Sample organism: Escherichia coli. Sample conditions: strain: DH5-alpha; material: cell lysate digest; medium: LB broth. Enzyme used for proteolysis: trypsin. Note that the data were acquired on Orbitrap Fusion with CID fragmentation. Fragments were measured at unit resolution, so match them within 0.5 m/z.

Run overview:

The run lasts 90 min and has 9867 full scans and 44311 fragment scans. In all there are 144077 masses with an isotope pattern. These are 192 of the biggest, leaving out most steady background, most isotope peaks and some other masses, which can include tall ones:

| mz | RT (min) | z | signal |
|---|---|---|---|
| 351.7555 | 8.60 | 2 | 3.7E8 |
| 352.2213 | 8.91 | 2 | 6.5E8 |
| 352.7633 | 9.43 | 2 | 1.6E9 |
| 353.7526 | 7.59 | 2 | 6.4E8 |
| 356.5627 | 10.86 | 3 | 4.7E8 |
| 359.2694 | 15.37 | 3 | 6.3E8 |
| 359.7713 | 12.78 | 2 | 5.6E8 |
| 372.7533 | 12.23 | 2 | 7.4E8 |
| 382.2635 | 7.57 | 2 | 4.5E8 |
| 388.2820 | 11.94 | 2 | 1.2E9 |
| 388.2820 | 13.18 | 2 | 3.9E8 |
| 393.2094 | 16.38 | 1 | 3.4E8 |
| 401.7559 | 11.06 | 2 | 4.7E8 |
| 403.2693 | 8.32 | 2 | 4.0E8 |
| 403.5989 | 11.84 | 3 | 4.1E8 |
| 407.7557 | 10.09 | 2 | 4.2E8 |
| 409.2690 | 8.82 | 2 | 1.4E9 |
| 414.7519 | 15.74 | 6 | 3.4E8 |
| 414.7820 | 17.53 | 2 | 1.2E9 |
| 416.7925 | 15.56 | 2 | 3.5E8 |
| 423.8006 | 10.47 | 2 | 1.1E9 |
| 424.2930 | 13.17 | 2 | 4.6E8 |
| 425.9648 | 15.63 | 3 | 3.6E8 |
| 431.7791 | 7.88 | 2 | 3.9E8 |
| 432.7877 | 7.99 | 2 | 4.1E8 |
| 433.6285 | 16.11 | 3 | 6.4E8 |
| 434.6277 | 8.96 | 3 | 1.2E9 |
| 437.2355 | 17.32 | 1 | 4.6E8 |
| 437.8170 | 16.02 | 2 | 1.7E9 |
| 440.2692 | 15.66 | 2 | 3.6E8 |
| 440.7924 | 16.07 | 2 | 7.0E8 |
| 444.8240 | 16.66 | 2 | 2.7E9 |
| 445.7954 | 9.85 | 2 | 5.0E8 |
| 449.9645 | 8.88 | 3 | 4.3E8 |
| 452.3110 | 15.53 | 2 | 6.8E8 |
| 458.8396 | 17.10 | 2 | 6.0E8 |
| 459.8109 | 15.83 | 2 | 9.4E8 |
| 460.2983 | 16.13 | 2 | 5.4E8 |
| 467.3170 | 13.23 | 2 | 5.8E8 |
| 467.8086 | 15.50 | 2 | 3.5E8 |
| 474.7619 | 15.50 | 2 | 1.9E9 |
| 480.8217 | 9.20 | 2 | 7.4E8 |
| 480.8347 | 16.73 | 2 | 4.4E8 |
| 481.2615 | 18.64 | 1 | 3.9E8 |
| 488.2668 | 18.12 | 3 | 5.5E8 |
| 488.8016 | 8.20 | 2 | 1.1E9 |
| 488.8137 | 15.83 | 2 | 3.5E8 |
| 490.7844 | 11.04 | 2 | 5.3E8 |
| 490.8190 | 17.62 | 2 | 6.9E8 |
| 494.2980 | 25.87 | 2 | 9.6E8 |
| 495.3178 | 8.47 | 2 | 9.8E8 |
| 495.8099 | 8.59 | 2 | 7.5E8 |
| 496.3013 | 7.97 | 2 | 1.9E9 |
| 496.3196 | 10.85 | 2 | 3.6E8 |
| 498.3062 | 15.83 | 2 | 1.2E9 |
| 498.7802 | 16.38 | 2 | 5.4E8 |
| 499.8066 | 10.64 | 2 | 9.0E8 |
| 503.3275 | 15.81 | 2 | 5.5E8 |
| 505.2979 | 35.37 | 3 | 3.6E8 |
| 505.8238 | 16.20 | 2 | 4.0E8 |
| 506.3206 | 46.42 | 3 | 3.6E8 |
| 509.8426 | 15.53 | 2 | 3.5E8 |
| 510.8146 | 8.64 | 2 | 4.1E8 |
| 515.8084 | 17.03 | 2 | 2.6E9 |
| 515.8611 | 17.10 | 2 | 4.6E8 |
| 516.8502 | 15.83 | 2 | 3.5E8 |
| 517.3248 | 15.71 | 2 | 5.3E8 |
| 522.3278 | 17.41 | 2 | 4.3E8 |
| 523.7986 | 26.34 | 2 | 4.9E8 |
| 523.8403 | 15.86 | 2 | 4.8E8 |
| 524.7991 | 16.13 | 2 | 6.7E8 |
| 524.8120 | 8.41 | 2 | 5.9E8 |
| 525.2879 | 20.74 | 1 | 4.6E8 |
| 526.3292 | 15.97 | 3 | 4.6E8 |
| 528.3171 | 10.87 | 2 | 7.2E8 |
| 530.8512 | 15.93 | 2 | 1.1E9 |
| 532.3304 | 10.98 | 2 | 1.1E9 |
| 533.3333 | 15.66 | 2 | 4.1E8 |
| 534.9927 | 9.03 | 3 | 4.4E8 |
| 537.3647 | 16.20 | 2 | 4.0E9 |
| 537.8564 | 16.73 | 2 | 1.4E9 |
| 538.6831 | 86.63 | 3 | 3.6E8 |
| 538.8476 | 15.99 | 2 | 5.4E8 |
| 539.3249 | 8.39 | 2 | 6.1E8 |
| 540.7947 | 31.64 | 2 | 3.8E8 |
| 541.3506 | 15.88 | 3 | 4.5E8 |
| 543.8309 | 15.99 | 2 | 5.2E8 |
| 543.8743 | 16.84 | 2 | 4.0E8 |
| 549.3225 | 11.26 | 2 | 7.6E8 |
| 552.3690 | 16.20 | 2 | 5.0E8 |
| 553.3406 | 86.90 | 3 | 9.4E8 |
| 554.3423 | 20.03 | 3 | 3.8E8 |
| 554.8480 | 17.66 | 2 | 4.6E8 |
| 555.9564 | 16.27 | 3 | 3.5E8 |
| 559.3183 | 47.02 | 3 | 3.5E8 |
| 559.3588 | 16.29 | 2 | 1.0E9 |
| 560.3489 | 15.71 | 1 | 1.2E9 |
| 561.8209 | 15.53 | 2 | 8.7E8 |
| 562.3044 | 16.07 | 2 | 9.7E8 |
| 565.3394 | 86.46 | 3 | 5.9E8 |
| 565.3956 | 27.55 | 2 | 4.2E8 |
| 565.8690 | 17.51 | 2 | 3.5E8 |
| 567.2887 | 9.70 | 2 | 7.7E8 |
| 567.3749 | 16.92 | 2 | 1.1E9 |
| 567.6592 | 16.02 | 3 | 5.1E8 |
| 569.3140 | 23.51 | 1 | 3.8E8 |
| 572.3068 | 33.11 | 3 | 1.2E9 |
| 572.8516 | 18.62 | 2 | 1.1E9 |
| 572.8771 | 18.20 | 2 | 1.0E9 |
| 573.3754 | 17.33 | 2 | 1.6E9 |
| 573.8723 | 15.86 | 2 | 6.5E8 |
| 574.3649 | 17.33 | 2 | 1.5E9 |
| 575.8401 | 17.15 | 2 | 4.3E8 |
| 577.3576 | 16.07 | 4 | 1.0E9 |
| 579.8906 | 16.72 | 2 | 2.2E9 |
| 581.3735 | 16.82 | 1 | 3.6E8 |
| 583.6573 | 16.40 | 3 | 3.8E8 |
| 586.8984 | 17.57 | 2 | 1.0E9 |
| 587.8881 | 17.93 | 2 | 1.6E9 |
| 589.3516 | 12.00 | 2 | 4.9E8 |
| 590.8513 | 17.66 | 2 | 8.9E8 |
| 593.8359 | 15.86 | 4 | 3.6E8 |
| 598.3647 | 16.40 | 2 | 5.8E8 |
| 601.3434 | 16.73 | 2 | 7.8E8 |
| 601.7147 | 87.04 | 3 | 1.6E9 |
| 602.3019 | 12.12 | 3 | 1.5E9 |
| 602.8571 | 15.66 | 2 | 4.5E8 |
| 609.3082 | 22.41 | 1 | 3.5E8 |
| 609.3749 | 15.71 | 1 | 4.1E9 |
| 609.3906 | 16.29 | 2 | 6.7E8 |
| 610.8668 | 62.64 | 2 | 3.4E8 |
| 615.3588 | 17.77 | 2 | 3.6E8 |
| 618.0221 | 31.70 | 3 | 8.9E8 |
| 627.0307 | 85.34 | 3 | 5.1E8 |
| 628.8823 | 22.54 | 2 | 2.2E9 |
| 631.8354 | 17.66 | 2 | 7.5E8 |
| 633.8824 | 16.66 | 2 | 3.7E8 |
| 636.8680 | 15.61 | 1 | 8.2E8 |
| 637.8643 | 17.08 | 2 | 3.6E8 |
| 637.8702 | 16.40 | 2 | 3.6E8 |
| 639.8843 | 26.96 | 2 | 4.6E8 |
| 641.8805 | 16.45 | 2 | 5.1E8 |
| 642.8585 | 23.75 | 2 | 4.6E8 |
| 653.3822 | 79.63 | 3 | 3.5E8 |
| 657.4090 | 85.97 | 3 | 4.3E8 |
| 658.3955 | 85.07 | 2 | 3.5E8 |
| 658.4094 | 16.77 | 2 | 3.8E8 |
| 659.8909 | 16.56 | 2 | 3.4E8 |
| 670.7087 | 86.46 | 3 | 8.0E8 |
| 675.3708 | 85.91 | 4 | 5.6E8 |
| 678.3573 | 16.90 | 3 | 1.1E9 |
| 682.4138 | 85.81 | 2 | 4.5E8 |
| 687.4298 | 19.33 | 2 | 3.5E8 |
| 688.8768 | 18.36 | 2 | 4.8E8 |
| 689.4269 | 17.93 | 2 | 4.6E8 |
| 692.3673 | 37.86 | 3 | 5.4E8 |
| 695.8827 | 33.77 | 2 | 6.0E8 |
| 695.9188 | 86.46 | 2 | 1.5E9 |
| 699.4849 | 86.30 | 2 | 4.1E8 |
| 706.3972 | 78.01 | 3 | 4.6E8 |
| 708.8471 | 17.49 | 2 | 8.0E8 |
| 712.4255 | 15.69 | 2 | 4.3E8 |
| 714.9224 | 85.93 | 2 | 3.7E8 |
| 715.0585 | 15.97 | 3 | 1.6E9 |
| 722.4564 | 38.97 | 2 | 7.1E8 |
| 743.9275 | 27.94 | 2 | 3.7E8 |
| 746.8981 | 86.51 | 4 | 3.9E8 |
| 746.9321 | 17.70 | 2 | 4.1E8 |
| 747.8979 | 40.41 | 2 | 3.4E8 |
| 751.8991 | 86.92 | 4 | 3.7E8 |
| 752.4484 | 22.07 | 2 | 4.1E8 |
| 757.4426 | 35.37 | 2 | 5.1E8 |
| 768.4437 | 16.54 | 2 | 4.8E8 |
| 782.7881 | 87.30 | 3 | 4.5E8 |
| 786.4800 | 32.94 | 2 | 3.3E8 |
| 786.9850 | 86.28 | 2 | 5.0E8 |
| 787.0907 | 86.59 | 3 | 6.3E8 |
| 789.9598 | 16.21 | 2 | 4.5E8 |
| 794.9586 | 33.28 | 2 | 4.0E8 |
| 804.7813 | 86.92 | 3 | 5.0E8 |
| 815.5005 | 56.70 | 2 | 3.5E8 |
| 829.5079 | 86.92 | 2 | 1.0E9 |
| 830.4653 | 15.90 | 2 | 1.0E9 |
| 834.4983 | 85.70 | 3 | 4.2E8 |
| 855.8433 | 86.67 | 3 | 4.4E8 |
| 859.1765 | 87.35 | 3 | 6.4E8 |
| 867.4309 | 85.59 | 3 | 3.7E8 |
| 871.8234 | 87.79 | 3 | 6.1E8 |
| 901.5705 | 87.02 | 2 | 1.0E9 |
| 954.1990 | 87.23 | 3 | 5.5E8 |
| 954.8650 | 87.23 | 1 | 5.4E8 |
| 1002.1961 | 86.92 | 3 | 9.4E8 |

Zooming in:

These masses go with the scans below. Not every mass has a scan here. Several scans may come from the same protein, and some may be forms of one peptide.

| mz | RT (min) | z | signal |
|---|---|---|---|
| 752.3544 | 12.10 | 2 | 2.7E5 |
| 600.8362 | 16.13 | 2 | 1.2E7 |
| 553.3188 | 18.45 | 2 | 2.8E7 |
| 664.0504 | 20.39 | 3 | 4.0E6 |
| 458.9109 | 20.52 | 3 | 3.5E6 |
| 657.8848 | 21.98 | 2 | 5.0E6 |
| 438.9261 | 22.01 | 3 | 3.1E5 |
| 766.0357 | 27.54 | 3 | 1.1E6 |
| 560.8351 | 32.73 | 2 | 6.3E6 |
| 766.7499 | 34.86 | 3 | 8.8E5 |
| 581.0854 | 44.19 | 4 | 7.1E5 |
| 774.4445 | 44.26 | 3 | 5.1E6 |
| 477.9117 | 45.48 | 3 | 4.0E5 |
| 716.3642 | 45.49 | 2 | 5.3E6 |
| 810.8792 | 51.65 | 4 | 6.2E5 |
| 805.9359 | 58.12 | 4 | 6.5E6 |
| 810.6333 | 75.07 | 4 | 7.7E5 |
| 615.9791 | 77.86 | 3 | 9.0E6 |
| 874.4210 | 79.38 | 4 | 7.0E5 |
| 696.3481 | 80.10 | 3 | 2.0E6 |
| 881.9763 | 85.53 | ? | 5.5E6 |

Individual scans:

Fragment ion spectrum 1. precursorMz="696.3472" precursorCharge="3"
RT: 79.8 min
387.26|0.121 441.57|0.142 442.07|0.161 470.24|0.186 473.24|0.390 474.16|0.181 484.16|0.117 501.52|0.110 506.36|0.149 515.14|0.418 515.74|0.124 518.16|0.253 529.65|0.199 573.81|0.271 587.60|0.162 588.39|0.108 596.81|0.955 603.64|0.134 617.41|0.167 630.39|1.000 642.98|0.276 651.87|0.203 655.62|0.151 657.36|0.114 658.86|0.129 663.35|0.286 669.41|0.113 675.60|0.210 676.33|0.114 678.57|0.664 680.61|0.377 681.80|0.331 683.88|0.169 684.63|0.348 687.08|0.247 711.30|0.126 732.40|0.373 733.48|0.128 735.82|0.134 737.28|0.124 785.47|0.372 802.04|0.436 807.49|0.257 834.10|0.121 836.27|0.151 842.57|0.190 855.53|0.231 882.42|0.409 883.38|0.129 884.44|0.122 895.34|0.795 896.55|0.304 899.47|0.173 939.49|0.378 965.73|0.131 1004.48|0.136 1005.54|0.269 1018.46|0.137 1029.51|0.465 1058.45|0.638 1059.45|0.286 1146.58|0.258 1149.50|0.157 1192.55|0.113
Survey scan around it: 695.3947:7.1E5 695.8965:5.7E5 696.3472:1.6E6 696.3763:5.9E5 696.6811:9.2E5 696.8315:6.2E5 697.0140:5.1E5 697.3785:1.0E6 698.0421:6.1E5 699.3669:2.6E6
Annotated peaks:
  518.16 y4
  617.41 y5
  732.40 y6
  895.34 y7
  1058.45 y8
  529.65 y8++
  711.30 b5
  882.42 b7
  1029.51 b8
  515.14 b8++
  1192.55 b9
  596.81 b9++
  678.57 b10++
  735.82 b11++
  785.47 b12++
  899.47 b14++
  506.36 b8-H2O++
  669.41 b10-H2O++
  733.48 y6 13C
  883.38 b7 13C
  1059.45 y8 13C
Ranking:
1) [+229.1629]-GPVIDNGFYYDVDLDR - 99%

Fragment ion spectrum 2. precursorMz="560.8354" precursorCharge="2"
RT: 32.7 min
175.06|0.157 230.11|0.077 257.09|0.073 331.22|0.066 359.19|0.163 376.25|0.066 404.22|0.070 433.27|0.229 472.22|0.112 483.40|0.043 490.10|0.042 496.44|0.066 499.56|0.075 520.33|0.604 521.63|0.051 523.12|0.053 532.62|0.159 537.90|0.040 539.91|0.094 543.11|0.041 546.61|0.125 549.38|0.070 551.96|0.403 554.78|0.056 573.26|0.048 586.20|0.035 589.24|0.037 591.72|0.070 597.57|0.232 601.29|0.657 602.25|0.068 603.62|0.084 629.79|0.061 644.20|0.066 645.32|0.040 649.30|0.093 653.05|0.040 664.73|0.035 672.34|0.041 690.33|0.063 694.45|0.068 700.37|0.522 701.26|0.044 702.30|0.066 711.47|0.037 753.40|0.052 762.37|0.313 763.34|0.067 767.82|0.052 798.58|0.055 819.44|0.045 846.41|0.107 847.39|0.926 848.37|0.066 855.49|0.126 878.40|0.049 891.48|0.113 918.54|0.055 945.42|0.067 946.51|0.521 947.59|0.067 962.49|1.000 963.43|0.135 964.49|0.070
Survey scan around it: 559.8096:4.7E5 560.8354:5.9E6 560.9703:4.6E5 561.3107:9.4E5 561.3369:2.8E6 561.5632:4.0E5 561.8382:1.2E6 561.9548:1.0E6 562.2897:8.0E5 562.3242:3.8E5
Annotated peaks:
  175.06 y1
  520.33 y4
  649.30 y5
  762.37 y6
  359.19 b1
  472.22 b2
  601.29 b3
  700.37 b4
  847.39 b5
  946.51 b6
  257.09 y2-NH3
  404.22 y3-NH3
  331.22 a1
  573.26 a3
  672.34 a4
  819.44 a5
  918.54 a6
  551.96 parent-H2O++
  602.25 b3 13C
  701.26 b4 13C
  763.34 y6 13C
  848.37 b5 13C
  947.59 b6 13C
Ranking:
1) [+229.1629]-ELEVFVR - 99%

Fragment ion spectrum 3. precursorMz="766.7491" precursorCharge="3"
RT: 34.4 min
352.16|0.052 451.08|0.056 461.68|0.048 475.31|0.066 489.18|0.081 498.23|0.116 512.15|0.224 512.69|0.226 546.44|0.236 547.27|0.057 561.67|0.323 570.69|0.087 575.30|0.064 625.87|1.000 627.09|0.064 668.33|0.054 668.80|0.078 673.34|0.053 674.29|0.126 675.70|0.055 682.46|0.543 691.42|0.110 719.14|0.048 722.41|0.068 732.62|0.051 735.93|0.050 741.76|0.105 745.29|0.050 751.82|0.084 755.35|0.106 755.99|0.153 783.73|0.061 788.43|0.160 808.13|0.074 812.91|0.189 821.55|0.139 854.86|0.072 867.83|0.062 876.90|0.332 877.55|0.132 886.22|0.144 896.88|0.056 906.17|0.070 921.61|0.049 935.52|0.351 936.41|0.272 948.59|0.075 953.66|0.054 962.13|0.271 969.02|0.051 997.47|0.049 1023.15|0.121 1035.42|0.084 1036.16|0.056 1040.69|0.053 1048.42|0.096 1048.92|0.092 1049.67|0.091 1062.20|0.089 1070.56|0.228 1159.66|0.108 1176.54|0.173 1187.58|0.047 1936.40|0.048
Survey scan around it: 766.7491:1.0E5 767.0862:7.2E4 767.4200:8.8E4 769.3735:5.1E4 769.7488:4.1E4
Annotated peaks:
  489.18 y2
  546.44 y3
  674.29 y4
  788.43 y5
  935.52 y6
  1048.42 y7
  1176.54 y8
  783.73 y12++
  886.22 b6
  1023.15 b7
  512.69 b7++
  561.67 b8++
  625.87 b9++
  682.46 b10++
  755.99 b11++
  812.91 b12++
  876.90 b13++
  962.13 b15++
  854.86 y13-H2O++
  673.34 b10-H2O++
  867.83 b13-H2O++
  547.27 y3 13C
Ranking:
1) [+229.1629]-PMNC[+57.0215]PGHVQIFNQGLK[+229.1629] - 99%

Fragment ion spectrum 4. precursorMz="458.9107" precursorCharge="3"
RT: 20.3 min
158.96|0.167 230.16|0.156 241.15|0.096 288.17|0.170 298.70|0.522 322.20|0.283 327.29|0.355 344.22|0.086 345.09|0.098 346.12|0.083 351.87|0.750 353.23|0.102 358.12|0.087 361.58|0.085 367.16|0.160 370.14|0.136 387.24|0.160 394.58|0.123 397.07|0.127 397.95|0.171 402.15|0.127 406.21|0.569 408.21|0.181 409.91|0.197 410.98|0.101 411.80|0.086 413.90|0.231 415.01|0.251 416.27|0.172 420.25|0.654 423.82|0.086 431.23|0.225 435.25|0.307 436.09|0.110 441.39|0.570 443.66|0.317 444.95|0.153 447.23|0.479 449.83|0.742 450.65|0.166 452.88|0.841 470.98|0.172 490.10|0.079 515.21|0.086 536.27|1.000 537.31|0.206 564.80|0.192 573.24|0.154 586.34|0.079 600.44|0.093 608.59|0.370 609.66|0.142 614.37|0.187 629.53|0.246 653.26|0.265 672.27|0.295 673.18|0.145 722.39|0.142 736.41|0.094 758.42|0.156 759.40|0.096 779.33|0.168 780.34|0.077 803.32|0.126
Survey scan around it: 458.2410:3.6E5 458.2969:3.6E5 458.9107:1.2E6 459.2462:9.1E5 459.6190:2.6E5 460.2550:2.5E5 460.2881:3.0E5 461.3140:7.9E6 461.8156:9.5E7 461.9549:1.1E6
Annotated peaks:
  322.20 y2
  435.25 y3
  536.27 y4
  722.39 y5
  361.58 y5++
  779.33 y6
  367.16 b1
  241.15 b2++
  298.70 b3++
  653.26 b4
  327.29 b4++
  420.25 b5++
  470.98 b6++
  452.88 parent-H2O+++
  158.96 Imm-W
  436.09 y3 13C
  537.31 y4 13C
  780.34 y6 13C
Ranking:
1) [+229.1629]-HNDGWTIFR - 99%

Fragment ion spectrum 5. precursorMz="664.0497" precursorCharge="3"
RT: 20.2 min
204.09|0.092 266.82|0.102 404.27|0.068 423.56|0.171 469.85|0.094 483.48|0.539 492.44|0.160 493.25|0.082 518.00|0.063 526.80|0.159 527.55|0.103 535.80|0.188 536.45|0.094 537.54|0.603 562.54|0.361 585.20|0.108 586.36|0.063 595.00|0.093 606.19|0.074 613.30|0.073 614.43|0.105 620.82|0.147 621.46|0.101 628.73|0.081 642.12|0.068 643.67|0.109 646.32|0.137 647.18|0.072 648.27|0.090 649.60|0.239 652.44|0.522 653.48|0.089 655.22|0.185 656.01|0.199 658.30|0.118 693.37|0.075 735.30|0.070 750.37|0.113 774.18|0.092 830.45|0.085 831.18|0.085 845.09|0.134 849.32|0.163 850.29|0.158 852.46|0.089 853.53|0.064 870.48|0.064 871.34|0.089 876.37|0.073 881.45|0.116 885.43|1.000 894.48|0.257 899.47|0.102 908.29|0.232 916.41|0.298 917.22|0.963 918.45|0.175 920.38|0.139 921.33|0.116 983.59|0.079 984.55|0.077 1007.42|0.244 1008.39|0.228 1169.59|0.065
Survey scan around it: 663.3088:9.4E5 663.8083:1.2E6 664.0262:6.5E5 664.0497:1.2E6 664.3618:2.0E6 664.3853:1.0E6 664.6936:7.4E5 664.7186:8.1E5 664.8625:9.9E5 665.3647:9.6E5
Annotated peaks:
  266.82 y2++
  423.56 y5++
  537.54 y7++
  595.00 y8++
  774.18 y11++
  830.45 y12++
  917.22 b6
  899.47 b6-H2O or b12-H2O++
  658.30 parent-H2O+++
Ranking:
1) [+229.1629]-TLTQEDVEALEK[+229.1629]R - 90%

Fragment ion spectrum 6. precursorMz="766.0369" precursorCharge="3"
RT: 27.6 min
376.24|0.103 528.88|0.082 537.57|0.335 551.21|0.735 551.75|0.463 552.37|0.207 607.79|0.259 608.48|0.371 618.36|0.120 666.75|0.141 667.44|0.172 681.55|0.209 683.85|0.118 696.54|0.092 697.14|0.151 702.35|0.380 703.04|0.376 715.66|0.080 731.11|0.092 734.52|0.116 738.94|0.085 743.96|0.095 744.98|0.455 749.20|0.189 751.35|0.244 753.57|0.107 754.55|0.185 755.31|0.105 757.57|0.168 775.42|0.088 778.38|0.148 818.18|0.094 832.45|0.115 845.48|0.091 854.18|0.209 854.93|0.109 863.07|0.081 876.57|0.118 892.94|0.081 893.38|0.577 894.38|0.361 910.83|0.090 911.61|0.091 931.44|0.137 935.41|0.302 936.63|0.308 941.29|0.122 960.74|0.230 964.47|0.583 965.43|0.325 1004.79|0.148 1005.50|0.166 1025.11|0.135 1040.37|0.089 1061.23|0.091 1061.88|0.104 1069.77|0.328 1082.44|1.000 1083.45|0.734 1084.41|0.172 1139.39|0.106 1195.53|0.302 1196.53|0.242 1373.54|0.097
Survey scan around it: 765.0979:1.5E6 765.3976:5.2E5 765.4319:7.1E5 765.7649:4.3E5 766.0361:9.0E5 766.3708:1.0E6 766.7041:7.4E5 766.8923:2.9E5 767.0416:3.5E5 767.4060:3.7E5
Annotated peaks:
  775.42 y6
  935.41 y7
  1082.44 y8
  1195.53 y9
  666.75 y10++
  702.35 y11++
  778.38 b5
  893.38 b6
  964.47 b7
  551.21 b8++
  607.79 b9++
  681.55 b10++
  876.57 b13++
  894.38 b6 13C
  965.43 b7 13C
  1083.45 y8 13C
  1196.53 y9 13C
Ranking:
1) [+229.1629]-GFTQDDAHIFC[+57.0215]TEEQIR - 99%

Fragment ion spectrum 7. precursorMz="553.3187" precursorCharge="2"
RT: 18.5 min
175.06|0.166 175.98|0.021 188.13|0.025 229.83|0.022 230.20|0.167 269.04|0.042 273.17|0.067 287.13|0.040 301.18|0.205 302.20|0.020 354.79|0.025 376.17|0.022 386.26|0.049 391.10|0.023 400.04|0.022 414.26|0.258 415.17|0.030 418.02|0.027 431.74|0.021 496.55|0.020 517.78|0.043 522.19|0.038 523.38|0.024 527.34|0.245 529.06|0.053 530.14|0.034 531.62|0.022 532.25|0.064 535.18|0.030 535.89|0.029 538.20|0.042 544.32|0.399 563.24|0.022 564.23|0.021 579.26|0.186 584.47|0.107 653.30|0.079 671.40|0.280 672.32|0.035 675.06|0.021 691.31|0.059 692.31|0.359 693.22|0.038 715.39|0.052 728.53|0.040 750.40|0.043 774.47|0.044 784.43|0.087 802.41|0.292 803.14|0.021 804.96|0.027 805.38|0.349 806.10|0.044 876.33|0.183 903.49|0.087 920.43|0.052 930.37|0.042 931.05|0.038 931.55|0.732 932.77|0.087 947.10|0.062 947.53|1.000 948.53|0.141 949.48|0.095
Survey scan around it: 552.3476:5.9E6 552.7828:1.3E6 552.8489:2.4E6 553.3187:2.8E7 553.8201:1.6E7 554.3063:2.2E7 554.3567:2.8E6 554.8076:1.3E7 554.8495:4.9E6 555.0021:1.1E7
Annotated peaks:
  175.06 y1
  522.19 y4
  579.26 y5
  692.31 y6
  805.38 y7
  301.18 b1
  414.26 b2
  527.34 b3
  584.47 b4
  671.40 b5
  802.41 b6
  931.55 b7
  287.13 y2-NH3
  653.30 b5-H2O
  784.43 b6-H2O
  273.17 a1
  386.26 a2
  774.47 a6
  903.49 a7
  544.32 parent-H2O++
  415.17 b2 13C
  672.32 b5 13C
  693.22 y6 13C
Ranking:
1) [+229.1629]-AILGSMER - 99%

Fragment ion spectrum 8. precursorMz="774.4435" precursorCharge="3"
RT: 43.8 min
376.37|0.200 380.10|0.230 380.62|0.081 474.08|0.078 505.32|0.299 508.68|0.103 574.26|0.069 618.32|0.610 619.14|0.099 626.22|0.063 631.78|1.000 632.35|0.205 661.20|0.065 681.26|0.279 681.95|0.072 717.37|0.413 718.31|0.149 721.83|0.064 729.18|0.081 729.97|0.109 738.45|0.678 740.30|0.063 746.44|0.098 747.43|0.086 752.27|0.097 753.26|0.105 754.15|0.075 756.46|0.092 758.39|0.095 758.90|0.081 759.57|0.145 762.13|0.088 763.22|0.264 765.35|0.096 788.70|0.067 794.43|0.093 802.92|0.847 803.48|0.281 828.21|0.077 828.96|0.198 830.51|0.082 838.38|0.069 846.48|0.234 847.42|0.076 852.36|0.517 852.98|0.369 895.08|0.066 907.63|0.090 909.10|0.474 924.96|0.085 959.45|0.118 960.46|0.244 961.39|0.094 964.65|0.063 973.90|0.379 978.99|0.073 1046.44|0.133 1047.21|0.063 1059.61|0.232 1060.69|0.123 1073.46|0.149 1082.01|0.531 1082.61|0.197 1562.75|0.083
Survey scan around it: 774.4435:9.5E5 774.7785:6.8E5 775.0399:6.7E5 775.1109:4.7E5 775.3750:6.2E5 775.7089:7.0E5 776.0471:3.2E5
Annotated peaks:
  376.37 y1
  505.32 y2
  618.32 y3
  717.37 y4
  846.48 y5
  960.46 y6
  1059.61 y7
  1562.75 y12
  759.57 b3
  380.10 b3++
  508.68 b6++
  574.26 b7++
  631.78 b8++
  681.26 b9++
  738.45 b10++
  802.92 b11++
  852.36 b12++
  909.10 b13++
  973.90 b14++
  830.51 y13-H2O++
  964.65 b14-H2O++
  619.14 y3 13C
  718.31 y4 13C
  847.42 y5 13C
  961.39 y6 13C
  1060.69 y7 13C
Ranking:
1) [+229.1629]-GK[+229.1629]DLGSMDVNEVIEK[+229.1629] - 99%

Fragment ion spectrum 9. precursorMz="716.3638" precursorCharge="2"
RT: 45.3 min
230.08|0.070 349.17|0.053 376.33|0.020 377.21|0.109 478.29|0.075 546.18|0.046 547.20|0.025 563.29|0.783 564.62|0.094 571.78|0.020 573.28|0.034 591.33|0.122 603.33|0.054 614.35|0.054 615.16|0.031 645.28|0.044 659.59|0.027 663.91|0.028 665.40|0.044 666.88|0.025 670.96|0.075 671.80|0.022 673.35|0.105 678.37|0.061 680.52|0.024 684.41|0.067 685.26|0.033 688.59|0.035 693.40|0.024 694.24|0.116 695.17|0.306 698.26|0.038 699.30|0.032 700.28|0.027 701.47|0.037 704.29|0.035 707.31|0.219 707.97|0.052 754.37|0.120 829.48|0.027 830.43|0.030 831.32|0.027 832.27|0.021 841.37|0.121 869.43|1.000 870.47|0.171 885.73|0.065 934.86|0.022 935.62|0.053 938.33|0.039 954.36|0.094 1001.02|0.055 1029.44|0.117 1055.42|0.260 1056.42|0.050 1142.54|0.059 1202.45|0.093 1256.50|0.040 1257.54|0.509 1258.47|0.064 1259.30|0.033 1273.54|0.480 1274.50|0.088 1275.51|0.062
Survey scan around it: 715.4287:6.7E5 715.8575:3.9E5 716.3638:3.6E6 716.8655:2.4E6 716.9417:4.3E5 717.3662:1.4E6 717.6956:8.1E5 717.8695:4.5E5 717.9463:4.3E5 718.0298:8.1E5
Annotated peaks:
  678.37 y5
  841.37 y6
  954.36 y7
  1055.42 y8
  377.21 b1
  478.29 b2
  591.33 b3
  754.37 b4
  869.43 b5
  1029.44 b6
  1142.54 b7
  1257.54 b8
  546.18 y4-NH3
  573.28 b3-H2O
  349.17 a1
  563.29 y4 or a3
  707.31 parent-H2O++
  870.47 b5 13C
  1056.42 y8 13C
  1258.47 b8 13C
Ranking:
1) [+229.1629]-FTLYDC[+57.0215]LDR - 99%

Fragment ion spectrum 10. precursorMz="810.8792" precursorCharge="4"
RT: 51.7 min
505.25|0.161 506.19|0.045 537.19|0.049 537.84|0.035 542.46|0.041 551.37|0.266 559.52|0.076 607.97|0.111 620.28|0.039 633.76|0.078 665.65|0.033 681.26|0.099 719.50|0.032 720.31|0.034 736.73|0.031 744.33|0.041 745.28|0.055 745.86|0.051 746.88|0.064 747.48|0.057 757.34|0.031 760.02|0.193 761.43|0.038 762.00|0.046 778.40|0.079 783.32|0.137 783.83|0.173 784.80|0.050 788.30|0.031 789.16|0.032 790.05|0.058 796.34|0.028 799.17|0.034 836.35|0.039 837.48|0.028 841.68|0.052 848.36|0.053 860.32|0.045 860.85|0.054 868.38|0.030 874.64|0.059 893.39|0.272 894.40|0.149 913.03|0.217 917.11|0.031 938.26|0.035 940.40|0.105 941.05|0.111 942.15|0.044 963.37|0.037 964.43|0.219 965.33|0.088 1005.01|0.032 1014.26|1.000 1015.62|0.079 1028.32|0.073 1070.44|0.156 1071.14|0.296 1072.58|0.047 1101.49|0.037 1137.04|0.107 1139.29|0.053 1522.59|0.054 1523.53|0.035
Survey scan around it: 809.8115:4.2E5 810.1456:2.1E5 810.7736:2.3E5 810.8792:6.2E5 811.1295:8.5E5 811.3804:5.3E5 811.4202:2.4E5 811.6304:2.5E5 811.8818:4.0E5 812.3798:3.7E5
Against scan 6, the neutral mass is about 944.40 Da heavier. The peaks in common include that scan's b5, b6, b7, b8++ and b9++.
Annotated peaks:
  505.25 y4
  620.28 y5
  719.50 y6
  848.36 y7
  963.37 y8
  745.28 y12++
  940.40 y15++
  1014.26 y16++
  1070.44 y17++
  783.32 y19+++
  778.40 b5
  893.39 b6
  964.43 b7
  551.37 b8++
  607.97 b9++
  913.03 b21+++
  681.26 b10++ or y11++
  760.02 y18+++ or b17+++
  506.19 y4 13C
  894.40 b6 13C
  965.33 b7 13C
Ranking:
1) [+229.1629]-GFTQDDAHIFC[+57.0215]TEEQIRDEVN[+0.9840]GC[+57.0215]IR - 95%

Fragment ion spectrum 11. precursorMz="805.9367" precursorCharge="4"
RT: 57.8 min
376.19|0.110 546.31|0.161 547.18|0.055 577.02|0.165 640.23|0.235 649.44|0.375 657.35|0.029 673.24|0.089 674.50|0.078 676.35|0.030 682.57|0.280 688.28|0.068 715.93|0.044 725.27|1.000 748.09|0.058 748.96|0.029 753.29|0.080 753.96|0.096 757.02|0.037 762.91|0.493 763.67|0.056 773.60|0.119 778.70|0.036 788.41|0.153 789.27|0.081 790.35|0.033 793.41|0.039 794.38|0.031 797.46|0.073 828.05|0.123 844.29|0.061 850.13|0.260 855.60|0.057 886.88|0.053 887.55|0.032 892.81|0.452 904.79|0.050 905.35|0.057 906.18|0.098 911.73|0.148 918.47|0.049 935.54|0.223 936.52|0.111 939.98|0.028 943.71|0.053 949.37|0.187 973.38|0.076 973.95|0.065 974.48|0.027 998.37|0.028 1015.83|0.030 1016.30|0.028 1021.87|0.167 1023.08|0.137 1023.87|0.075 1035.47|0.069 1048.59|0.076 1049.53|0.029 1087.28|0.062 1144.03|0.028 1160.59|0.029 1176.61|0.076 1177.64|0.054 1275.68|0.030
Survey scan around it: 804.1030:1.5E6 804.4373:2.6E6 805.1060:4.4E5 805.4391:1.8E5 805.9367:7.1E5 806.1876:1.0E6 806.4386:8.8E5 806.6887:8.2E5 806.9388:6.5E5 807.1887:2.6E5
Relative to scan 3, this peptide measures about 922.49 Da heavier. Shared peaks include scan 3's y3, y4, y5, y6, y7 and y8.
Annotated peaks:
  376.19 y1
  546.31 y3
  674.50 y4
  788.41 y5
  935.54 y6
  1048.59 y7
  1176.61 y8
  1275.68 y9
  577.02 b5++
  828.05 b9++
  973.38 b12++
  649.44 b12+++
  682.57 b13+++
  725.27 b14+++
  762.91 b15+++
  892.81 b18+++
  911.73 b19+++
  657.35 y4-NH3
  918.47 y6-NH3
  547.18 y3 13C
  789.27 y5 13C
  936.52 y6 13C
  1049.53 y7 13C
  1177.64 y8 13C
Ranking:
1) [+229.1629]-EYC[+57.0215]IK[+229.1629]PMNC[+57.0215]PGHVQIFNQGLK[+229.1629] - 99%

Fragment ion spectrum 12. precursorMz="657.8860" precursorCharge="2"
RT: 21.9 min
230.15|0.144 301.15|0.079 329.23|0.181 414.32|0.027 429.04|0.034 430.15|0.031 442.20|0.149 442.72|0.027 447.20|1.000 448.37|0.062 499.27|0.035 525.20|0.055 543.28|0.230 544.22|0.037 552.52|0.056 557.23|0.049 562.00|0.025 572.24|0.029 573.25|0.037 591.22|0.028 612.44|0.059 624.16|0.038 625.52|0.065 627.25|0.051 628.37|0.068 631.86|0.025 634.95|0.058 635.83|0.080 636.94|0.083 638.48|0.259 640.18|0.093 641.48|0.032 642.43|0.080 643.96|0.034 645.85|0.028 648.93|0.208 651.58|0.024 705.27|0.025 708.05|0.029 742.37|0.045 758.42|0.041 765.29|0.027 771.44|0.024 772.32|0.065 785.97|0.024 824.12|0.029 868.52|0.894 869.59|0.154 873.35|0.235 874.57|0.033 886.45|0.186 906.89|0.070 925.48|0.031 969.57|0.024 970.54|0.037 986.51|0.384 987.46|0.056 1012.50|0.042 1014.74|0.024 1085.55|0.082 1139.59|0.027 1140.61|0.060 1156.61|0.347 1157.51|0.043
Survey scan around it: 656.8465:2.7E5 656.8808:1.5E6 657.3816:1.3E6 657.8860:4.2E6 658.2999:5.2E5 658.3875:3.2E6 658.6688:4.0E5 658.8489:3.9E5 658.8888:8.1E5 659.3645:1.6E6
Annotated peaks:
  447.20 y4
  772.32 y7
  873.35 y8
  986.51 y9
  329.23 b1
  442.20 b2
  543.28 b3
  868.52 b6
  925.48 b7
  1012.50 b8
  1140.61 b9
  638.48 b4-H2O
  301.15 a1
  414.32 a2
  628.37 a4
  648.93 parent-H2O++
  448.37 y4 13C
  869.59 b6 13C
  987.46 y9 13C
Ranking:
1) [+229.1629]-VITLPDGSQR - 99%

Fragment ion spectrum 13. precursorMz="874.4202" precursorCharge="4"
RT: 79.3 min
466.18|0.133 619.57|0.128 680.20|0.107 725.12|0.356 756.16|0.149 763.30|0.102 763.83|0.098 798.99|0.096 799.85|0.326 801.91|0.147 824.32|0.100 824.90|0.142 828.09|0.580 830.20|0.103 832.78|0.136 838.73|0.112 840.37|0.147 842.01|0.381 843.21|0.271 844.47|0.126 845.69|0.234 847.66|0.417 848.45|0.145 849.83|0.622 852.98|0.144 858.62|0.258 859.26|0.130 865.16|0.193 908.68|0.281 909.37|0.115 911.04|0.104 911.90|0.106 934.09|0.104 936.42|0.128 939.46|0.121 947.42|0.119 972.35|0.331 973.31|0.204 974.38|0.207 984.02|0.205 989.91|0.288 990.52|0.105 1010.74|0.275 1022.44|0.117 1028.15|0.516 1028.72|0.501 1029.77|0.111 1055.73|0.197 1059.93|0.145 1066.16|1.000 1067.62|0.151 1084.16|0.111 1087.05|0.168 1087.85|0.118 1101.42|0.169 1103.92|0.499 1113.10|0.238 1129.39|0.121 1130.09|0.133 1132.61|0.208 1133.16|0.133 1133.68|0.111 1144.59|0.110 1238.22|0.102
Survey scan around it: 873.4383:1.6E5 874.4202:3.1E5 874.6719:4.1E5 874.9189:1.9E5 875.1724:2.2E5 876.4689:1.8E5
Annotated peaks:
  466.18 y3
  680.20 y5
  972.35 y7
  1101.42 y8
  1087.05 y15++
  725.12 y15+++
  1144.59 y16++
  847.66 y18+++
  1028.15 y23+++
  1066.16 y24+++
  1103.92 y25+++
  840.37 b13++
  1055.73 b17++
  1129.39 b18++
  842.01 b20+++
  973.31 y7 13C
Ranking:
1) VSILDENIAHDDK[+229.1629]PGLYFHEEYVDMC[+57.0215]R - 99%

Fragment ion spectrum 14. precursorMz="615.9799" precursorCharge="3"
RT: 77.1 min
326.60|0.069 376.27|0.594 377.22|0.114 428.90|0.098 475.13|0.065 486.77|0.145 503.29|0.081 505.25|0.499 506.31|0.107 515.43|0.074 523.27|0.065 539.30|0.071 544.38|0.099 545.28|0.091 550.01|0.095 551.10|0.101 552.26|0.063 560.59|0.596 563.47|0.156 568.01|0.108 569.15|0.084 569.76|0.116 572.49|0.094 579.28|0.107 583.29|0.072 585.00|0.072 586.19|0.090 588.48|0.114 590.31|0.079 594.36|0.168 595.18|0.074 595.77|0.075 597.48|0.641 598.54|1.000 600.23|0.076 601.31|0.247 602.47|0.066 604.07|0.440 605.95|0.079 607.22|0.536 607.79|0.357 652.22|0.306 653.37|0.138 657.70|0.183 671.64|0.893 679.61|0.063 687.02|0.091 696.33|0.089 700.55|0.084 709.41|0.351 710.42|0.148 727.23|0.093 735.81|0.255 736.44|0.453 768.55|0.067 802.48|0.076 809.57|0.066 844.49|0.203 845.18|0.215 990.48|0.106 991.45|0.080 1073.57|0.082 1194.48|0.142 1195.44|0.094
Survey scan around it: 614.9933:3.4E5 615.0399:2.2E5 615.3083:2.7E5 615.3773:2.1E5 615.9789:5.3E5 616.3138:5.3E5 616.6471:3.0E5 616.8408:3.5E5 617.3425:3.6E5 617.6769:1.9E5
Annotated peaks:
  376.27 y1
  505.25 y2
  652.22 y3
  326.60 y3++
  709.41 y4
  428.90 y5++
  523.27 y7++
  604.07 y8++
  802.48 b4
  990.48 b6
  569.76 b7++
  1194.48 b8
  597.48 b8++
  671.64 b9++
  735.81 b10++
  486.77 b6-H2O++
  377.22 y1 13C
  506.31 y2 13C
  653.37 y3 13C
  710.42 y4 13C
  991.45 b6 13C
  1195.44 b8 13C
Ranking:
1) [+229.1629]-YDMYSTFGFEK[+229.1629] - 99%

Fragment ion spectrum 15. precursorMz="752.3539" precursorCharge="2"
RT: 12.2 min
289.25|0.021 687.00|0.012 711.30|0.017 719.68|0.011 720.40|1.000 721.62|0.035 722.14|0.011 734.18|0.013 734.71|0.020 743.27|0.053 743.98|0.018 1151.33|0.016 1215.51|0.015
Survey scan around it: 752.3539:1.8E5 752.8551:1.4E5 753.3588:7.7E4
Annotated peaks:
  289.25 y2
  1215.51 b9
  743.27 parent-H2O++
Ranking:
1) [+229.1629]-DAM[+15.9949]FTTSSENR - 40%

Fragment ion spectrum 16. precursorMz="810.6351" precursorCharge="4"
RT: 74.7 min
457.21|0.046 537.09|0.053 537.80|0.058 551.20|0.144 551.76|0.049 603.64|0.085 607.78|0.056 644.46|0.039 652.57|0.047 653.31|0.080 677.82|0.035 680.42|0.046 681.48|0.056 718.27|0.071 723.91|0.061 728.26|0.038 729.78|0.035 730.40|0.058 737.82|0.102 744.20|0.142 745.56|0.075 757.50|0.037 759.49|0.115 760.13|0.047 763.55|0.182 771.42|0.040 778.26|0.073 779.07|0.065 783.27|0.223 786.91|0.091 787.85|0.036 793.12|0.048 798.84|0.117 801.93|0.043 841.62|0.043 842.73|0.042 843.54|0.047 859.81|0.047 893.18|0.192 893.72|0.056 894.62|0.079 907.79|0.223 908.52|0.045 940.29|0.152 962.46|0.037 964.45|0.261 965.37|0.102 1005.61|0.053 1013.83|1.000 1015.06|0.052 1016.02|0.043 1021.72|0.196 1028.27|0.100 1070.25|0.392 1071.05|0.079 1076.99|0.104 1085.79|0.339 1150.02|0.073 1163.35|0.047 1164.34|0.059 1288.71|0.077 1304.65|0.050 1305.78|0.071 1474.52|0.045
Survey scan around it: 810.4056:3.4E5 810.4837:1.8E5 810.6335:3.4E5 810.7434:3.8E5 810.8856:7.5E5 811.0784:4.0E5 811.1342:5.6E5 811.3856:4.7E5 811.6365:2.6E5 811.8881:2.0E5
Against scan 10, this peptide measures about 0.98 Da lighter. Recurring here: scan 10's b5, b6, b7, b8++, y15++, y16++, y17++ and y19+++.
Annotated peaks:
  718.27 y6
  962.46 y8
  680.42 y11++
  940.29 y15++
  1013.83 y16++
  1070.25 y17++
  759.49 y18+++
  783.27 y19+++
  778.26 b5
  893.18 b6
  964.45 b7
  551.20 b8++
  681.48 b10++
  965.37 b7 13C
Ranking:
1) [+229.1629]-GFTQDDAHIFC[+57.0215]TEEQIRDEVNGC[+57.0215]IR - 99%

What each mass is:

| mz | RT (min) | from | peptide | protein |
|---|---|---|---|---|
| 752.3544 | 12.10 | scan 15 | [+229.1629]-DAM[+15.9949]FTTSSENR (only a guess) | thrS, if the peptide is right |
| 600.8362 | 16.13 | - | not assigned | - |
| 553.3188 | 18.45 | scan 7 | [+229.1629]-AILGSMER | thrS |
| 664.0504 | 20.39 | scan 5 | [+229.1629]-TLTQEDVEALEK[+229.1629]R | thrS |
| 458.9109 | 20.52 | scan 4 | [+229.1629]-HNDGWTIFR | thrS |
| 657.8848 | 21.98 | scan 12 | [+229.1629]-VITLPDGSQR | thrS |
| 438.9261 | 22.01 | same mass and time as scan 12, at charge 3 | [+229.1629]-VITLPDGSQR | thrS |
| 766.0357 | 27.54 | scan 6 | [+229.1629]-GFTQDDAHIFC[+57.0215]TEEQIR | thrS |
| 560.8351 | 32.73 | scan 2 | [+229.1629]-ELEVFVR | thrS |
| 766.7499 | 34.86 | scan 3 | [+229.1629]-PMNC[+57.0215]PGHVQIFNQGLK[+229.1629] | thrS |
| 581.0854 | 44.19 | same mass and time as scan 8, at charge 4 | [+229.1629]-GK[+229.1629]DLGSMDVNEVIEK[+229.1629] | thrS |
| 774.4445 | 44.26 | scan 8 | [+229.1629]-GK[+229.1629]DLGSMDVNEVIEK[+229.1629] | thrS |
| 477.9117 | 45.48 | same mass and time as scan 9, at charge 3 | [+229.1629]-FTLYDC[+57.0215]LDR | thrS |
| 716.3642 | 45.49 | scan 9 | [+229.1629]-FTLYDC[+57.0215]LDR | thrS |
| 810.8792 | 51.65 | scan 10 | [+229.1629]-GFTQDDAHIFC[+57.0215]TEEQIRDEVN[+0.9840]GC[+57.0215]IR | thrS |
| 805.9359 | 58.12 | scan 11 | [+229.1629]-EYC[+57.0215]IK[+229.1629]PMNC[+57.0215]PGHVQIFNQGLK[+229.1629] | thrS |
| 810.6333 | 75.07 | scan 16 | [+229.1629]-GFTQDDAHIFC[+57.0215]TEEQIRDEVNGC[+57.0215]IR | thrS |
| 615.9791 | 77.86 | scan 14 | [+229.1629]-YDMYSTFGFEK[+229.1629] | thrS |
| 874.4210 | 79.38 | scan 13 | VSILDENIAHDDK[+229.1629]PGLYFHEEYVDMC[+57.0215]R | thrS |
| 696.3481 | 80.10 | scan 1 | [+229.1629]-GPVIDNGFYYDVDLDR | thrS |
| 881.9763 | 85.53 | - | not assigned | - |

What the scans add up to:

- Scans 1, 2, 3, 4, 5, 6, 7, 8, 9, 10, 11, 12, 13, 14 and 16: 14 peptides of Threonine--tRNA ligase (thrS, Q8XE27). These scans cover residues 3-12, 95-123, 157-183, 267-282, 326-346, 378-402, 405-415, 468-476, 513-520 and 613-627 of its 642 residues. Scan 15 may belong here too.